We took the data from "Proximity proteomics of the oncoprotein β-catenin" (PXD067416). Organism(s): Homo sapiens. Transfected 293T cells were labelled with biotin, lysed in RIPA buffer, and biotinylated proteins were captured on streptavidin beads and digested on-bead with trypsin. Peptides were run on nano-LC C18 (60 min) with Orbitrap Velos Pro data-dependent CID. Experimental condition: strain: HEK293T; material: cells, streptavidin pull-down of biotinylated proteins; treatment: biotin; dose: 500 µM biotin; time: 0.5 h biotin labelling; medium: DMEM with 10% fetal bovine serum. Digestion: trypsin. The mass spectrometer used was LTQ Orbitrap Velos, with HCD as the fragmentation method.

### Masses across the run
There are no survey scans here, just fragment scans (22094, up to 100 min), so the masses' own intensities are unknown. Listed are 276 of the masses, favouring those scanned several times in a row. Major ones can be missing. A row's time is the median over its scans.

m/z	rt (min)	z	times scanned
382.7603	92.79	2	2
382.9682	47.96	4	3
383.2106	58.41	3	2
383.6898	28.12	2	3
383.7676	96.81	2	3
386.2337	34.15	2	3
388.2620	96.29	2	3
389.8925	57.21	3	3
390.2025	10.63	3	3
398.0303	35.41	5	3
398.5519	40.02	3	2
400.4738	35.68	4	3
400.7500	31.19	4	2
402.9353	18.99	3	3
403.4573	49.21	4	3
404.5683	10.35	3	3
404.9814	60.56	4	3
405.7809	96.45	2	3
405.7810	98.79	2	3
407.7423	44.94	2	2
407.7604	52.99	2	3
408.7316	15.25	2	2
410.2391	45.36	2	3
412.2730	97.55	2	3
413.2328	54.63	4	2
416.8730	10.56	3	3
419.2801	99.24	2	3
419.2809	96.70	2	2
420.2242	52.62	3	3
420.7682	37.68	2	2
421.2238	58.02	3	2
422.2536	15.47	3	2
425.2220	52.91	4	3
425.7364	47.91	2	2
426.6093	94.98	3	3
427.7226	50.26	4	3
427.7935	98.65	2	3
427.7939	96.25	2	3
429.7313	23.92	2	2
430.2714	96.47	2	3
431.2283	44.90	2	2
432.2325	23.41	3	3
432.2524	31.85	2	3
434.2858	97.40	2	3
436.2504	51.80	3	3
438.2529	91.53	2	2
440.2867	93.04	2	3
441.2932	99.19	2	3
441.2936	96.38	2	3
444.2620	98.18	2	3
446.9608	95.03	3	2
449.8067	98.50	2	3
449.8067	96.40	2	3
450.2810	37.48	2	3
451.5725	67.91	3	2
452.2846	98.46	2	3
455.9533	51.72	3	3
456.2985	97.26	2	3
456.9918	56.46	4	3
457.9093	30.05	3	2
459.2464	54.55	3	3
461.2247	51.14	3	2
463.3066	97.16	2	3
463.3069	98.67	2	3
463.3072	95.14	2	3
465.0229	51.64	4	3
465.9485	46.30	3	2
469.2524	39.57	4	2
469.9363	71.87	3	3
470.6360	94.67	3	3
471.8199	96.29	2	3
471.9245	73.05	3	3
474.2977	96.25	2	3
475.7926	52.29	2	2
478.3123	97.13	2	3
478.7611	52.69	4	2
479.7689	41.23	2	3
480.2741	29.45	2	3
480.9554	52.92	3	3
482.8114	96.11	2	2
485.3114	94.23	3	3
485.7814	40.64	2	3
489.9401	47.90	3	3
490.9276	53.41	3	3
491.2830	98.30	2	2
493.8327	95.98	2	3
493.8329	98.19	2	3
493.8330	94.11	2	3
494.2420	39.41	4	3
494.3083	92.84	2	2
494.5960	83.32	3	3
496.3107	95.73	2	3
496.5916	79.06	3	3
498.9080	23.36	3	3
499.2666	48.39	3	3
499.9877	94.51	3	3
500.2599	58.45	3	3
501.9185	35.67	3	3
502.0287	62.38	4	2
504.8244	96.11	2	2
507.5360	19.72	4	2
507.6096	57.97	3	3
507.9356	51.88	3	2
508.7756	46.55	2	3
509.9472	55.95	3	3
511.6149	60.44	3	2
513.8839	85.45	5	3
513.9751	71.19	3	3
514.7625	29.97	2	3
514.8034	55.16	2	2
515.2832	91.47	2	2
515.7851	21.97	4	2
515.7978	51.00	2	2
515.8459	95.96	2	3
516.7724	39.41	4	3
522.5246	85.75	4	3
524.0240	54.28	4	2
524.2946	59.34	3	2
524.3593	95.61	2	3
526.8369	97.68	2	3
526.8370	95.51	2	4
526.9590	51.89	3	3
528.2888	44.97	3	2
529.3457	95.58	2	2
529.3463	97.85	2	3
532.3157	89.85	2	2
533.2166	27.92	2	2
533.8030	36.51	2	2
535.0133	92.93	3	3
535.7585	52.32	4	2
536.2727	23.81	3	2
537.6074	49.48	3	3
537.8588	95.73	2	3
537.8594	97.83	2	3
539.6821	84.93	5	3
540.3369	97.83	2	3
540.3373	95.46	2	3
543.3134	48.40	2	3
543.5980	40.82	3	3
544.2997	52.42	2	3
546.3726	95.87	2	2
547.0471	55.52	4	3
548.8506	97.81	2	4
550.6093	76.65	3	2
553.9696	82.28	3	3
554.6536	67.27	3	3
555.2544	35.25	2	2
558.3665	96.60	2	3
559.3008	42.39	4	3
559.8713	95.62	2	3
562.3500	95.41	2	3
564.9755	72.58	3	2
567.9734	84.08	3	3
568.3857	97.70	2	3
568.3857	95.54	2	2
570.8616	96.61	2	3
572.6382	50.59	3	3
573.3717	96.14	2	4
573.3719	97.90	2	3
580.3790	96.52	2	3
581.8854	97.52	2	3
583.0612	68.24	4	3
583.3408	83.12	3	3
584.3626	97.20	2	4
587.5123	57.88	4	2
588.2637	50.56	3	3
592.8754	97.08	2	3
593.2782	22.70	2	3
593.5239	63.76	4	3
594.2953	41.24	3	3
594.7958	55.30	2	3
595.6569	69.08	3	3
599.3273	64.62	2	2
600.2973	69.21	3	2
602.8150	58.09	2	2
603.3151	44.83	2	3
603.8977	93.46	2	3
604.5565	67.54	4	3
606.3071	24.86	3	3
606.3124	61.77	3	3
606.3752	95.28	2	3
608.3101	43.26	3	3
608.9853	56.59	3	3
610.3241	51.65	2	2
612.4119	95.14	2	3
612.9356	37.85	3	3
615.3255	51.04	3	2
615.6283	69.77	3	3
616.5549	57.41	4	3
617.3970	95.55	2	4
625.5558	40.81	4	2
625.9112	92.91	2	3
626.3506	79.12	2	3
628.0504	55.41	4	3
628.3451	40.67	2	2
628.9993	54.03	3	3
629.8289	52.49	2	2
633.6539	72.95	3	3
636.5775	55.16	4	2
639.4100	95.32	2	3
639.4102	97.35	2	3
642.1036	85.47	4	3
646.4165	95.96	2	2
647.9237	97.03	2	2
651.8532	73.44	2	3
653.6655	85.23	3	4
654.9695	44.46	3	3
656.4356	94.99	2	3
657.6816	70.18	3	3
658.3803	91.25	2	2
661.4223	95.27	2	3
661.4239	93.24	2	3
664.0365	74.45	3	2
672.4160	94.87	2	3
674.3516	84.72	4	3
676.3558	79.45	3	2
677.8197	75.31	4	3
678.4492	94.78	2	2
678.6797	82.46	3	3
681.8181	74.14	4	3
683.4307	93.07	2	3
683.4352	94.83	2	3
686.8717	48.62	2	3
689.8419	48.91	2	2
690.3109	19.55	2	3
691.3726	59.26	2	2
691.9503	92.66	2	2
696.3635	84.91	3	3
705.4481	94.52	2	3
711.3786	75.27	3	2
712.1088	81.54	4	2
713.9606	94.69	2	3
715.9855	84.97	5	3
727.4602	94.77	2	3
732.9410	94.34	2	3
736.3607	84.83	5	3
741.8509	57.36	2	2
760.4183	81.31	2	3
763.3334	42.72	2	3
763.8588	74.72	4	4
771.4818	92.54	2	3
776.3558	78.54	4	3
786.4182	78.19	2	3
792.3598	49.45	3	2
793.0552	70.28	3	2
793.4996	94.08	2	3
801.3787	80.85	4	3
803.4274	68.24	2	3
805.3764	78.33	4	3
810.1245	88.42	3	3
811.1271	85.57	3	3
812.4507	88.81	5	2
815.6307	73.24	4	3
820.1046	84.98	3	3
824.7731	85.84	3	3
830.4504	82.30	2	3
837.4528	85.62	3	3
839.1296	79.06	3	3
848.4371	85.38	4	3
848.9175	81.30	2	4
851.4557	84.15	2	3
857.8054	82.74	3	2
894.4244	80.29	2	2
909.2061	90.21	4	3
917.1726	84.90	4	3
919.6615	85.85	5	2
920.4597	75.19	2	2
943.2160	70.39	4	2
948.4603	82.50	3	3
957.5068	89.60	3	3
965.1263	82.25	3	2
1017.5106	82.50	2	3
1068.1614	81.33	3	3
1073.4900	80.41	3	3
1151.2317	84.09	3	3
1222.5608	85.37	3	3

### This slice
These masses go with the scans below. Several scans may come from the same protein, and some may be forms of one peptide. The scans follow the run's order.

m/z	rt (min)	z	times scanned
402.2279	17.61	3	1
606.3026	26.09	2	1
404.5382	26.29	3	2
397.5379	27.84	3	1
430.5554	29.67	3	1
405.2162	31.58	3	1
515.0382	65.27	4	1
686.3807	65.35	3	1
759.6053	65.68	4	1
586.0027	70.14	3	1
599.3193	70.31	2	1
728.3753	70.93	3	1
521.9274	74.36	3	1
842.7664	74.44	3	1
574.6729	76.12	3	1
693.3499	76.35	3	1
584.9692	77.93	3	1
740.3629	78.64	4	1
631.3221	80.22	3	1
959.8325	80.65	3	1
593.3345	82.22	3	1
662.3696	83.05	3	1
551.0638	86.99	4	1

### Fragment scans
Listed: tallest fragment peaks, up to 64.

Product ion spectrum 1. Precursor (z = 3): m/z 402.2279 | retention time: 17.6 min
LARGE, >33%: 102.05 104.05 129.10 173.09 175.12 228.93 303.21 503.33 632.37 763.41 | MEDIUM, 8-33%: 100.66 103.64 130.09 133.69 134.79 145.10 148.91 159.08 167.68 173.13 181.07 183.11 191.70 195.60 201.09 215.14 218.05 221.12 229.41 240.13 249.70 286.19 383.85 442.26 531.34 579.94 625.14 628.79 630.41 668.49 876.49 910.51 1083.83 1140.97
ID: KAEIMESIKR
Match confidence: 0.99
Source protein: Structural maintenance of chromosomes protein 1A (SMC1A, Q14683)
Peak identities:
- 175.12: y1+
- 303.21: y2+
- 503.33: y4+
- 632.37: y5+
- 763.41: y6+
- 876.49: y7+
- 442.26: b4+
- 286.19: y2-NH3+
- 183.11: b2-NH3+
- 102.05: immonium E
- 104.05: immonium M

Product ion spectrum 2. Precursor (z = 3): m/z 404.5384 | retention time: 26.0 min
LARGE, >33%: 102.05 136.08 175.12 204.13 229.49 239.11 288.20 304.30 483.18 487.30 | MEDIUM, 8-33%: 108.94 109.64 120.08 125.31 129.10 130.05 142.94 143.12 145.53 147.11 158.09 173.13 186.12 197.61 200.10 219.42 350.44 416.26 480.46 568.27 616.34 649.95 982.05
ID: THEDIEAQIR
Match confidence: 0.99
Source protein: Splicing factor 3B subunit 1 (SF3B1, O75533)
Peak identities:
- 175.12: y1+
- 288.20: y2+
- 416.26: y3+
- 487.30: y4+
- 616.34: y5+
- 239.11: b2+
- 483.18: b4+
- 158.09: y1-NH3+
- 102.05: immonium E

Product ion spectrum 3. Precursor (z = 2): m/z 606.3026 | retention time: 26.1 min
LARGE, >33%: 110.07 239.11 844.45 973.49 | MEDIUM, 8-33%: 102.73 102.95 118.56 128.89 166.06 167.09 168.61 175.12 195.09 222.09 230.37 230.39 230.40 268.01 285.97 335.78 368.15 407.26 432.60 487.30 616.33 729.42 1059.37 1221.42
The same neutral mass as scan 2, at another charge and at about the same time. The peaks in common include scan 2's b2+, y1+, y4+ and y5+.
ID: THEDIEAQIR
Match confidence: 0.99
Source protein: Splicing factor 3B subunit 1 (SF3B1, O75533)
Peak identities:
- 175.12: y1+
- 487.30: y4+
- 616.33: y5+
- 729.42: y6+
- 844.45: y7+
- 973.49: y8+
- 239.11: b2+
- 368.15: b3+
- 110.07: immonium H

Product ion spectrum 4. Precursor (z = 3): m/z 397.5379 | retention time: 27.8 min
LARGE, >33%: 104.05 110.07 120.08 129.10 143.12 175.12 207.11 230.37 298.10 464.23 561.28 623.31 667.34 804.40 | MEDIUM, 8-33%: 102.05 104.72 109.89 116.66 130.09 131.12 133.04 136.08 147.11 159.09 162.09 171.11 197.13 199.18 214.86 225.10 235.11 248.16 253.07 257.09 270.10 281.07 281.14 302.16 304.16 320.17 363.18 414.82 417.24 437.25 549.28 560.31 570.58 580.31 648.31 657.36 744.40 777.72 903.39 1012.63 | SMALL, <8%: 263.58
ID: IIC[+57.0215]HSYLER
Match confidence: 0.95
Source protein: Inner centromere protein (INCENP, Q9NQS7)
Peak identities:
- 175.12: y1+
- 304.16: y2+
- 417.24: y3+
- 580.31: y4+
- 667.34: y5+
- 804.40: y6+
- 199.18: a2+
- 102.05: immonium E
- 110.07: immonium H
- 133.04: immonium C(cam)
- 136.08: immonium Y

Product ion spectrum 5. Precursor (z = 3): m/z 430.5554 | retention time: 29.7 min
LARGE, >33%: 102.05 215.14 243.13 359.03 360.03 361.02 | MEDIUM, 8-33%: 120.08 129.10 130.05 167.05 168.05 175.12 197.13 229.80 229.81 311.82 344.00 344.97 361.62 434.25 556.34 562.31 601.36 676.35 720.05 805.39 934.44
ID: LELEENQMKR
Match confidence: 0.99
Source protein: ATP-binding cassette sub-family F member 2 (ABCF2, Q9UG63)
Peak identities:
- 175.12: y1+
- 434.25: y3+
- 562.31: y4+
- 676.35: y5+
- 805.39: y6+
- 934.44: y7+
- 243.13: b2+
- 215.14: a2+
- 102.05: immonium E

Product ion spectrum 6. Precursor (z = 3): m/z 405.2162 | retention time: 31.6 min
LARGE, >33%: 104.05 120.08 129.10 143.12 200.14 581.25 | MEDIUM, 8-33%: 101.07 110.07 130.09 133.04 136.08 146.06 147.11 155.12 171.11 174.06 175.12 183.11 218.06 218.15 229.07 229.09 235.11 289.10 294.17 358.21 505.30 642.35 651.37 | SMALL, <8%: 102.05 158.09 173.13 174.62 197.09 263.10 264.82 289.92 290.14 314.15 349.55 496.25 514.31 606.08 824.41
ID: GLC[+57.0215]GAIHSSIAK
Match confidence: 0.90
Source protein: ATP synthase F(1) complex subunit gamma, mitochondrial (ATP5F1C, P36542)
Peak identities:
- 147.11: y1+
- 218.15: y2+
- 505.30: y5+
- 642.35: y6+
- 171.11: b2+
- 129.10: y1-H2O+
- 130.09: y1-NH3+
- 200.14: y2-H2O+
- 143.12: a2+
- 289.10: internal C[+57.0215]GA
- 110.07: immonium H
- 133.04: immonium C(cam)

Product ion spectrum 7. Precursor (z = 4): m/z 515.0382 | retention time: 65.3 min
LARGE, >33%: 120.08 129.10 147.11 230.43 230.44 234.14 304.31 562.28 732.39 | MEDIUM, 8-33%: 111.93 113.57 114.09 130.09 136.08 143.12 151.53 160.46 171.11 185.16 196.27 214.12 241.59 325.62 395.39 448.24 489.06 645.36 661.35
ID: KLC[+57.0215]IPEKTEILAVNVDSK
Match confidence: 0.90
Source protein: E3 ubiquitin-protein ligase UBR5 (UBR5, O95071)
Peak identities:
- 147.11: y1+
- 234.14: y2+
- 448.24: y4+
- 562.28: y5+
- 661.35: y6+
- 732.39: y7+
- 129.10: y1-H2O+
- 130.09: y1-NH3+

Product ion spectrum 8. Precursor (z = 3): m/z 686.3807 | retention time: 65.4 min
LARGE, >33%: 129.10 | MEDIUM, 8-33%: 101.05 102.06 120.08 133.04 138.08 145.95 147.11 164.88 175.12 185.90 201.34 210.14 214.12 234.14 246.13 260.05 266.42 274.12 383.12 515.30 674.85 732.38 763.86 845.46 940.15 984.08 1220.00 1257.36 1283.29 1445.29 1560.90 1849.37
The same neutral mass as scan 7, in a different charge state and at about the same time. Shared peaks include scan 7's y1+, y2+ and y7+.
ID: KLC[+57.0215]IPEKTEILAVNVDSK
Match confidence: 0.90
Source protein: E3 ubiquitin-protein ligase UBR5 (UBR5, O95071)
Peak identities:
- 147.11: y1+
- 234.14: y2+
- 732.38: y7+
- 845.46: y8+
- 515.30: b4+
- 129.10: y1-H2O+
- 102.06: immonium E
- 133.04: immonium C(cam)

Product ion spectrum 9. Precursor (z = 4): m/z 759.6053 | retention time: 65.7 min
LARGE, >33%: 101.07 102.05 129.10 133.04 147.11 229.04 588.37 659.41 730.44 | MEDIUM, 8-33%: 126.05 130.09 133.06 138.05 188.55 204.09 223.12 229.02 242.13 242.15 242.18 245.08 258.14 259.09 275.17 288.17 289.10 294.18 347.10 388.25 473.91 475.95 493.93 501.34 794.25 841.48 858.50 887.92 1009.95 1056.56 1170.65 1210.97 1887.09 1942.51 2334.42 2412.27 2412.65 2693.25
ID: IKENQKTDVLC[+57.0215]ADEEEDC[+57.0215]QAASLLQK
Match confidence: 0.90
Source protein: BCL-6 corepressor (BCOR, Q6W2J9)
Peak identities:
- 147.11: y1+
- 275.17: y2+
- 388.25: y3+
- 501.34: y4+
- 588.37: y5+
- 659.41: y6+
- 730.44: y7+
- 858.50: y8+
- 242.18: b2+
- 1056.56: b9+
- 129.10: y1-H2O+
- 130.09: y1-NH3+
- 258.14: y2-NH3+
- 841.48: y8-NH3+
- 347.10: internal C[+57.0215]AD
- 101.07: immonium Q
- 102.05: immonium E
- 133.04: immonium C(cam)

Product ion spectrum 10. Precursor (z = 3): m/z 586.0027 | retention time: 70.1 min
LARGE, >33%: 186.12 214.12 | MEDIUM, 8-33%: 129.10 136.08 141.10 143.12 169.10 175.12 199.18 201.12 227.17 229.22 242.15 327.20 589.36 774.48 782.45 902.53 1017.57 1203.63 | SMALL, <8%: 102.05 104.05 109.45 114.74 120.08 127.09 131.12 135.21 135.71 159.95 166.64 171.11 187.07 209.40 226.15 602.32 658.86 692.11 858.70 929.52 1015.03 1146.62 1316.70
ID: NVLLLGEDGAGKTSLIR
Match confidence: 0.99
Source protein: Cytoplasmic dynein 1 light intermediate chain 1 (DYNC1LI1, Q9Y6G9)
Peak identities:
- 175.12: y1+
- 589.36: y5+
- 774.48: y7+
- 902.53: y9+
- 1017.57: y10+
- 1146.62: y11+
- 1203.63: y12+
- 602.32: y12++
- 1316.70: y13+
- 658.86: y13++
- 214.12: b2+
- 327.20: b3+
- 186.12: a2+
- 143.12: internal LG-CO
- 171.11: internal LG
- 187.07: internal GE
- 199.18: internal LL-CO
- 201.12: internal SL
- 227.17: internal LL
- 102.05: immonium E

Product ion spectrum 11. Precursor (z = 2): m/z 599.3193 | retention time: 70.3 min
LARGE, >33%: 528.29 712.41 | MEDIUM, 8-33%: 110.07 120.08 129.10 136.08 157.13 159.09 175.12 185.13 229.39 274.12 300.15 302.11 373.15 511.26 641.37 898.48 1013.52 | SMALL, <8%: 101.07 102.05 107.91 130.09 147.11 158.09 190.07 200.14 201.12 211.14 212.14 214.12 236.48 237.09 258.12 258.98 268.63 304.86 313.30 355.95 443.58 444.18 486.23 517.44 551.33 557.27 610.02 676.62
ID: ALDWAIPQQR
Match confidence: 0.99
Source protein: BCL-6 corepressor (BCOR, Q6W2J9)
Peak identities:
- 175.12: y1+
- 528.29: y4+
- 641.37: y5+
- 712.41: y6+
- 898.48: y7+
- 1013.52: y8+
- 185.13: b2+
- 300.15: b3+
- 486.23: b4+
- 557.27: b5+
- 158.09: y1-NH3+
- 511.26: y4-NH3+
- 157.13: a2+
- 211.14: internal IP
- 258.12: internal WA
- 274.12: internal DW-CO
- 302.11: internal DW
- 373.15: internal DWA
- 101.07: immonium Q
- 159.09: immonium W

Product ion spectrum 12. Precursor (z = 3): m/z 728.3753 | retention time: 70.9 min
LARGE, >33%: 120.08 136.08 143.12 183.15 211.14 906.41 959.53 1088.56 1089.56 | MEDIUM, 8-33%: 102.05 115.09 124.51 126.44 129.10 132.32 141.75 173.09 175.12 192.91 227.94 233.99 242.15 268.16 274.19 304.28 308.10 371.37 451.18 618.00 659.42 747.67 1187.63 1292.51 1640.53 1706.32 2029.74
ID: GLPLTGEYYVENADGKVTVR isolated at M+2
Match confidence: 0.90
Source protein: BCL-6 corepressor (BCOR, Q6W2J9)
Peak identities:
- 175.12: y1+
- 274.19: y2+
- 659.42: y6+
- 959.53: y9+
- 1088.56: y10+
- 1187.63: y11+
- 268.16: b3+
- 143.12: a2+
- 451.18: internal TGEY
- 102.05: immonium E
- 136.08: immonium Y
- 1089.56: y10+ iso1

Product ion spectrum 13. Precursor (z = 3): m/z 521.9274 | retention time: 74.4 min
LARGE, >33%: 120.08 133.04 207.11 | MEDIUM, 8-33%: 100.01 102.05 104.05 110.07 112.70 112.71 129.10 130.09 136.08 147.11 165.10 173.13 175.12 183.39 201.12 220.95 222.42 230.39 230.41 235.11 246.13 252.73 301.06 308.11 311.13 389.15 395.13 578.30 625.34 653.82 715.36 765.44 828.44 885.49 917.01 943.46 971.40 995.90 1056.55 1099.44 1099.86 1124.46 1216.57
ID: ISFC[+57.0215]LDIHNMSVK
Match confidence: 0.99
Source protein: 26S proteasome non-ATPase regulatory subunit 3 (PSMD3, O43242)
Peak identities:
- 147.11: y1+
- 578.30: y5+
- 715.36: y6+
- 828.44: y7+
- 943.46: y8+
- 1056.55: y9+
- 1216.57: y10+
- 201.12: b2+
- 129.10: y1-H2O+
- 130.09: y1-NH3+
- 173.13: a2+
- 207.11: internal SF-CO
- 235.11: internal SF
- 308.11: internal FC[+57.0215]
- 389.15: internal C[+57.0215]LD
- 104.05: immonium M
- 110.07: immonium H
- 120.08: immonium F
- 133.04: immonium C(cam)

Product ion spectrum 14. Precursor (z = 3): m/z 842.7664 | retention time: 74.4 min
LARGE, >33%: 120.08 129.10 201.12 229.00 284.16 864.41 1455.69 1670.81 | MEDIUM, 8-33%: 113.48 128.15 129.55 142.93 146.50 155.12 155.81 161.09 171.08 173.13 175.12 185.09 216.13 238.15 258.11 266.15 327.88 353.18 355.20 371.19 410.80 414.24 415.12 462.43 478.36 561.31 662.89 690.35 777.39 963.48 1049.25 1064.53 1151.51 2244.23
ID: ISTSPSVALSKPYMTVSSEFPAAR
Match confidence: 0.90
Source protein: BCL-6 corepressor (BCOR, Q6W2J9)
Peak identities:
- 175.12: y1+
- 414.24: y4+
- 561.31: y5+
- 690.35: y6+
- 777.39: y7+
- 864.41: y8+
- 963.48: y9+
- 1064.53: y10+
- 1455.69: y13+
- 1670.81: y15+
- 201.12: b2+
- 284.16: b3-H2O+
- 371.19: b4-H2O+
- 173.13: a2+
- 185.09: internal SP
- 216.13: internal SK
- 355.20: internal PSVA
- 120.08: immonium F

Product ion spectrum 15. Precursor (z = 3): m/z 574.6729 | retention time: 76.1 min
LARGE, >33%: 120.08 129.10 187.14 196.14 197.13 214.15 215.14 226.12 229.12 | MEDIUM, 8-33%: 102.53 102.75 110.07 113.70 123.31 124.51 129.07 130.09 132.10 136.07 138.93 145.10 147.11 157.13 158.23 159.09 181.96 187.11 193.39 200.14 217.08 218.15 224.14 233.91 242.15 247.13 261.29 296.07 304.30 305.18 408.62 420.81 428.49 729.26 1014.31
ID: QLPQVPRPLQLFSAK
Match confidence: 0.65
Source protein: Putative Polycomb group protein ASXL2 (ASXL2, Q76L83), if the peptide is right
Peak identities:
- 147.11: y1+
- 218.15: y2+
- 305.18: y3+
- 242.15: b2+
- 129.10: y1-H2O+
- 130.09: y1-NH3+
- 200.14: y2-H2O+
- 224.14: b2-H2O+
- 214.15: a2+
- 120.08: immonium F

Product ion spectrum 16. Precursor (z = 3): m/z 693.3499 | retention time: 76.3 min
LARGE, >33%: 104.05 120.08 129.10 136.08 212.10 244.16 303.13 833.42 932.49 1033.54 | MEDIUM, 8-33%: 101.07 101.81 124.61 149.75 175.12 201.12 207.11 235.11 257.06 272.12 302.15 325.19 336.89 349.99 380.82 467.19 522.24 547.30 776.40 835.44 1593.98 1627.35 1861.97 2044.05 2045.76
ID: SSAGISSMPNITVGTQVC[+57.0215]LR
Match confidence: 0.90
Source protein: E3 ubiquitin-protein ligase UBR5 (UBR5, O95071)
Peak identities:
- 175.12: y1+
- 547.30: y4+
- 776.40: y6+
- 833.42: y7+
- 932.49: y8+
- 1033.54: y9+
- 303.13: b4+
- 325.19: internal PNI
- 101.07: immonium Q
- 104.05: immonium M

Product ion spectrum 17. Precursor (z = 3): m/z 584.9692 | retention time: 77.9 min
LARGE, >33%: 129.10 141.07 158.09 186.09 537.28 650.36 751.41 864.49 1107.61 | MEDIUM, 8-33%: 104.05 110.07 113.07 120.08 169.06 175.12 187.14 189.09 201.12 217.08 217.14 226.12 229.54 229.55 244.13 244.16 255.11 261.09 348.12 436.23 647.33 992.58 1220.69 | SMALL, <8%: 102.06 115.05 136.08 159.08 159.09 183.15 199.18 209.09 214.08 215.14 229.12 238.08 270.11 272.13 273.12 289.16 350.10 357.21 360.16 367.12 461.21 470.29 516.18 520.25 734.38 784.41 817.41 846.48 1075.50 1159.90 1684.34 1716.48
ID: NASEMIDKLTLTFNR
Match confidence: 0.99
Source protein: ATP synthase F(1) complex subunit gamma, mitochondrial (ATP5F1C, P36542)
Peak identities:
- 175.12: y1+
- 289.16: y2+
- 436.23: y3+
- 537.28: y4+
- 650.36: y5+
- 751.41: y6+
- 864.49: y7+
- 992.58: y8+
- 1107.61: y9+
- 1220.69: y10+
- 784.41: y13++
- 186.09: b2+
- 273.12: b3+
- 272.13: y2-NH3+
- 520.25: y4-NH3+
- 734.38: y6-NH3+
- 846.48: y7-H2O+
- 169.06: b2-NH3+
- 255.11: b3-H2O+
- 516.18: b5-NH3+
- 158.09: a2+
- 141.07: internal AS-H2O
- 159.08: internal AS
- 187.14: internal LT-CO
- 189.09: internal SE-CO
- 201.12: internal ID-CO
- 215.14: internal LT
- 217.08: internal SE
- 229.12: internal ID
- 244.13: internal DK
- 261.09: internal EM
- 348.12: internal SEM
- 357.21: internal IDK
- 360.16: internal MID
- 461.21: internal SEMI
- 470.29: internal IDKL
- 102.06: immonium E
- 104.05: immonium M
- 120.08: immonium F

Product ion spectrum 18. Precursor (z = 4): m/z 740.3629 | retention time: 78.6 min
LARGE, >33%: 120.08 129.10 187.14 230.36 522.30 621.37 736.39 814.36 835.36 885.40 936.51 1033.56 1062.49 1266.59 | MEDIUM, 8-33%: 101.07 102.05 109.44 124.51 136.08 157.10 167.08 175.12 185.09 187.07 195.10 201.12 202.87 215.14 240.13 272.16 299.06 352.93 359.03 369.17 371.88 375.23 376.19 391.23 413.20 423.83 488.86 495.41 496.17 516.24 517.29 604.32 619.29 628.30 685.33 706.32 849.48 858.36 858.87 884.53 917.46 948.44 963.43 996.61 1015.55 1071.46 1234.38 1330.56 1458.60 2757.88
ID: GRGLEDGEAGEEEEKEPLPSLDVFLSR
Match confidence: 0.99
Source protein: Splicing factor ESS-2 homolog (ESS2, Q96DF8)
Peak identities:
- 175.12: y1+
- 375.23: y3+
- 522.30: y4+
- 621.37: y5+
- 736.39: y6+
- 849.48: y7+
- 936.51: y8+
- 1033.56: y9+
- 517.29: y9++
- 628.30: b6+
- 685.33: b7+
- 814.36: b8+
- 885.40: b9+
- 1071.46: b11+
- 1458.60: b14+
- 858.36: b16++
- 963.43: b18++
- 1015.55: y9-H2O+
- 157.10: internal PS-CO
- 167.08: internal PS-H2O
- 185.09: internal PS
- 187.07: internal GE
- 201.12: internal SL
- 413.20: internal PSLD
- 102.05: immonium E
- 120.08: immonium F
- 858.87: b16++ iso1

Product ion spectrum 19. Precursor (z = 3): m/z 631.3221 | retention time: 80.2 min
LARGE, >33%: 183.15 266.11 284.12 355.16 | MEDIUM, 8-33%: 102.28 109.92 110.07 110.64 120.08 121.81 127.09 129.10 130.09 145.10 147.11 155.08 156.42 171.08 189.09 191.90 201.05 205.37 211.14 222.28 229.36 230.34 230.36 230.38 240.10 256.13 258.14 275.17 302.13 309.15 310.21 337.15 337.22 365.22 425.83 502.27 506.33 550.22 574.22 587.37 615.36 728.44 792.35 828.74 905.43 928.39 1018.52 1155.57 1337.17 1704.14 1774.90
ID: [+42.0106]-GTTAPGPIHLLELC[+57.0215]DQK
Match confidence: 0.99
Source protein: Inner centromere protein (INCENP, Q9NQS7)
Peak identities:
- 147.11: y1+
- 275.17: y2+
- 550.22: y4+
- 792.35: y6+
- 905.43: y7+
- 1018.52: y8+
- 1155.57: y9+
- 302.13: b3+
- 129.10: y1-H2O+
- 130.09: y1-NH3+
- 258.14: y2-NH3+
- 1774.90: y16-H2O+
- 284.12: b3-H2O+
- 355.16: b4-H2O+
- 365.22: internal PGPI
- 502.27: internal PGPIH
- 615.36: internal PGPIHL
- 110.07: immonium H

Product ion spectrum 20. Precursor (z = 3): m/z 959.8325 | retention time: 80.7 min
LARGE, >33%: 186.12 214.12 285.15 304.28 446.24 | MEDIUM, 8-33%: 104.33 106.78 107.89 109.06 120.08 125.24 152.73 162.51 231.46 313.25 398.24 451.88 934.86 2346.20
ID: NVAIFTAGQESPIILRDGNGTIYPMAK isolated at M+1
Match confidence: 0.35
Close rivals: NVAIFTAGQESPIILRDGN[+0.9840]GTIYPMAK (0.20)
Deamidation and a 13C precursor both add about 1 Da.
Source protein: E3 ubiquitin-protein ligase UBR5 (UBR5, O95071), if the peptide is right
Peak identities (first sequence):
- 446.24: y4+
- 214.12: b2+
- 285.15: b3+
- 398.24: b4+
- 186.12: a2+
- 120.08: immonium F

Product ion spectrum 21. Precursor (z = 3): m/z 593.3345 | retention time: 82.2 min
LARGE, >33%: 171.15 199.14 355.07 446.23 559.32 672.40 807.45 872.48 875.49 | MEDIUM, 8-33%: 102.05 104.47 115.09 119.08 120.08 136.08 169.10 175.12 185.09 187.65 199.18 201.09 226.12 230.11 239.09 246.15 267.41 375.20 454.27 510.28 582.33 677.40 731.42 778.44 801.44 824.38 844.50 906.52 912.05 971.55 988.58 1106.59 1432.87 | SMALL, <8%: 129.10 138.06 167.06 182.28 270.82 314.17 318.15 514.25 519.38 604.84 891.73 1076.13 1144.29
ID: [+42.0106]-AALRQPQVAELLAEAR
Match confidence: 0.99
Source protein: Galactokinase (GALK1, P51570)
Peak identities:
- 175.12: y1+
- 246.15: y2+
- 375.20: y3+
- 446.23: y4+
- 559.32: y5+
- 672.40: y6+
- 801.44: y7+
- 872.48: y8+
- 971.55: y9+
- 185.09: b2+
- 454.27: b4+
- 582.33: b5+
- 807.45: b7+
- 906.52: b8+
- 1106.59: b10+
- 201.09: internal AE
- 226.12: internal QP
- 314.17: internal AEL
- 510.28: internal RQPQ
- 102.05: immonium E

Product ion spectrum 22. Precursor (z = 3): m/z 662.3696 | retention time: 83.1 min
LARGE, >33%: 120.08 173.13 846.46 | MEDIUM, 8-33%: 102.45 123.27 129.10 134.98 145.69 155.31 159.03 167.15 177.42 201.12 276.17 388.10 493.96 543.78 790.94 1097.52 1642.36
ID: unassigned

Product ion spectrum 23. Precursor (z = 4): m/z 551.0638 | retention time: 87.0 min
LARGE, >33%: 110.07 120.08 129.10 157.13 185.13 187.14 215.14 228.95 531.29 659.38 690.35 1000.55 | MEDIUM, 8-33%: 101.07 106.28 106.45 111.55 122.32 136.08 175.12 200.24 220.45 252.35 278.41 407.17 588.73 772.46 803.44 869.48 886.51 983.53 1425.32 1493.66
ID: AIGPHDVLATLLNNLKVQER
Match confidence: 0.90
Source protein: Splicing factor 3B subunit 1 (SF3B1, O75533)
Peak identities:
- 175.12: y1+
- 531.29: y4+
- 659.38: y5+
- 772.46: y6+
- 886.51: y7+
- 1000.55: y8+
- 185.13: b2+
- 690.35: b7+
- 803.44: b8+
- 869.48: y7-NH3+
- 983.53: y8-NH3+
- 157.13: a2+
- 187.14: internal TL-CO
- 215.14: internal TL
- 407.17: internal GPHD
- 101.07: immonium Q
- 110.07: immonium H

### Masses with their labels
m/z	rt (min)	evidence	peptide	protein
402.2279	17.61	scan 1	KAEIMESIKR	SMC1A
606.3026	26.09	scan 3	THEDIEAQIR	SF3B1
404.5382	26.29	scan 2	THEDIEAQIR	SF3B1
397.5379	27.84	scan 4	IIC[+57.0215]HSYLER	INCENP
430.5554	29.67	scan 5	LELEENQMKR	ABCF2
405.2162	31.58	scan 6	GLC[+57.0215]GAIHSSIAK	ATP5F1C
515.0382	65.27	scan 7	KLC[+57.0215]IPEKTEILAVNVDSK	UBR5
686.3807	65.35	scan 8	KLC[+57.0215]IPEKTEILAVNVDSK	UBR5
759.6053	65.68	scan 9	IKENQKTDVLC[+57.0215]ADEEEDC[+57.0215]QAASLLQK	BCOR
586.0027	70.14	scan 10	NVLLLGEDGAGKTSLIR	DYNC1LI1
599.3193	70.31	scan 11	ALDWAIPQQR	BCOR
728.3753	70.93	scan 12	GLPLTGEYYVENADGKVTVR isolated at M+2	BCOR
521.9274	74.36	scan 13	ISFC[+57.0215]LDIHNMSVK	PSMD3
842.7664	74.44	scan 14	ISTSPSVALSKPYMTVSSEFPAAR	BCOR
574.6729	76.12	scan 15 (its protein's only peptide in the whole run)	QLPQVPRPLQLFSAK (uncertain)	ASXL2, if the peptide is right (rests on one peptide)
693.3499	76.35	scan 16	SSAGISSMPNITVGTQVC[+57.0215]LR	UBR5
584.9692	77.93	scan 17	NASEMIDKLTLTFNR	ATP5F1C
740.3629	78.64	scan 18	GRGLEDGEAGEEEEKEPLPSLDVFLSR	ESS2
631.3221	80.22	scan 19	[+42.0106]-GTTAPGPIHLLELC[+57.0215]DQK	INCENP
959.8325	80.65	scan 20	NVAIFTAGQESPIILRDGNGTIYPMAK isolated at M+1 (only a guess)	UBR5, if the peptide is right
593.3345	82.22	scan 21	[+42.0106]-AALRQPQVAELLAEAR	GALK1
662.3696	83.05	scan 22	no label	-
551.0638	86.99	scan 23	AIGPHDVLATLLNNLKVQER	SF3B1

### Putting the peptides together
- Scans 2, 3 and 23: 2 peptides of Splicing factor 3B subunit 1 (SF3B1, O75533). These scans cover residues 7-16 and 1087-1106 of its 1304 residues.
- Scans 4 and 19: 2 peptides of Inner centromere protein (INCENP, Q9NQS7). These scans cover residues 2-18 and 353-361 of its 918 residues.
- Scans 6 and 17: 2 peptides of ATP synthase F(1) complex subunit gamma, mitochondrial (ATP5F1C, P36542). These scans cover residues 101-112 and 263-277 of its 298 residues.
- Scans 7, 8 and 16: 2 peptides of E3 ubiquitin-protein ligase UBR5 (UBR5, O95071). These scans cover residues 518-537 and 737-754 of its 2799 residues. Scan 20 may belong here too.
- Scans 9, 11, 12 and 14: 4 peptides of BCL-6 corepressor (BCOR, Q6W2J9). These scans cover residues 364-387, 531-540, 1324-1349 and 1376-1395 of its 1755 residues.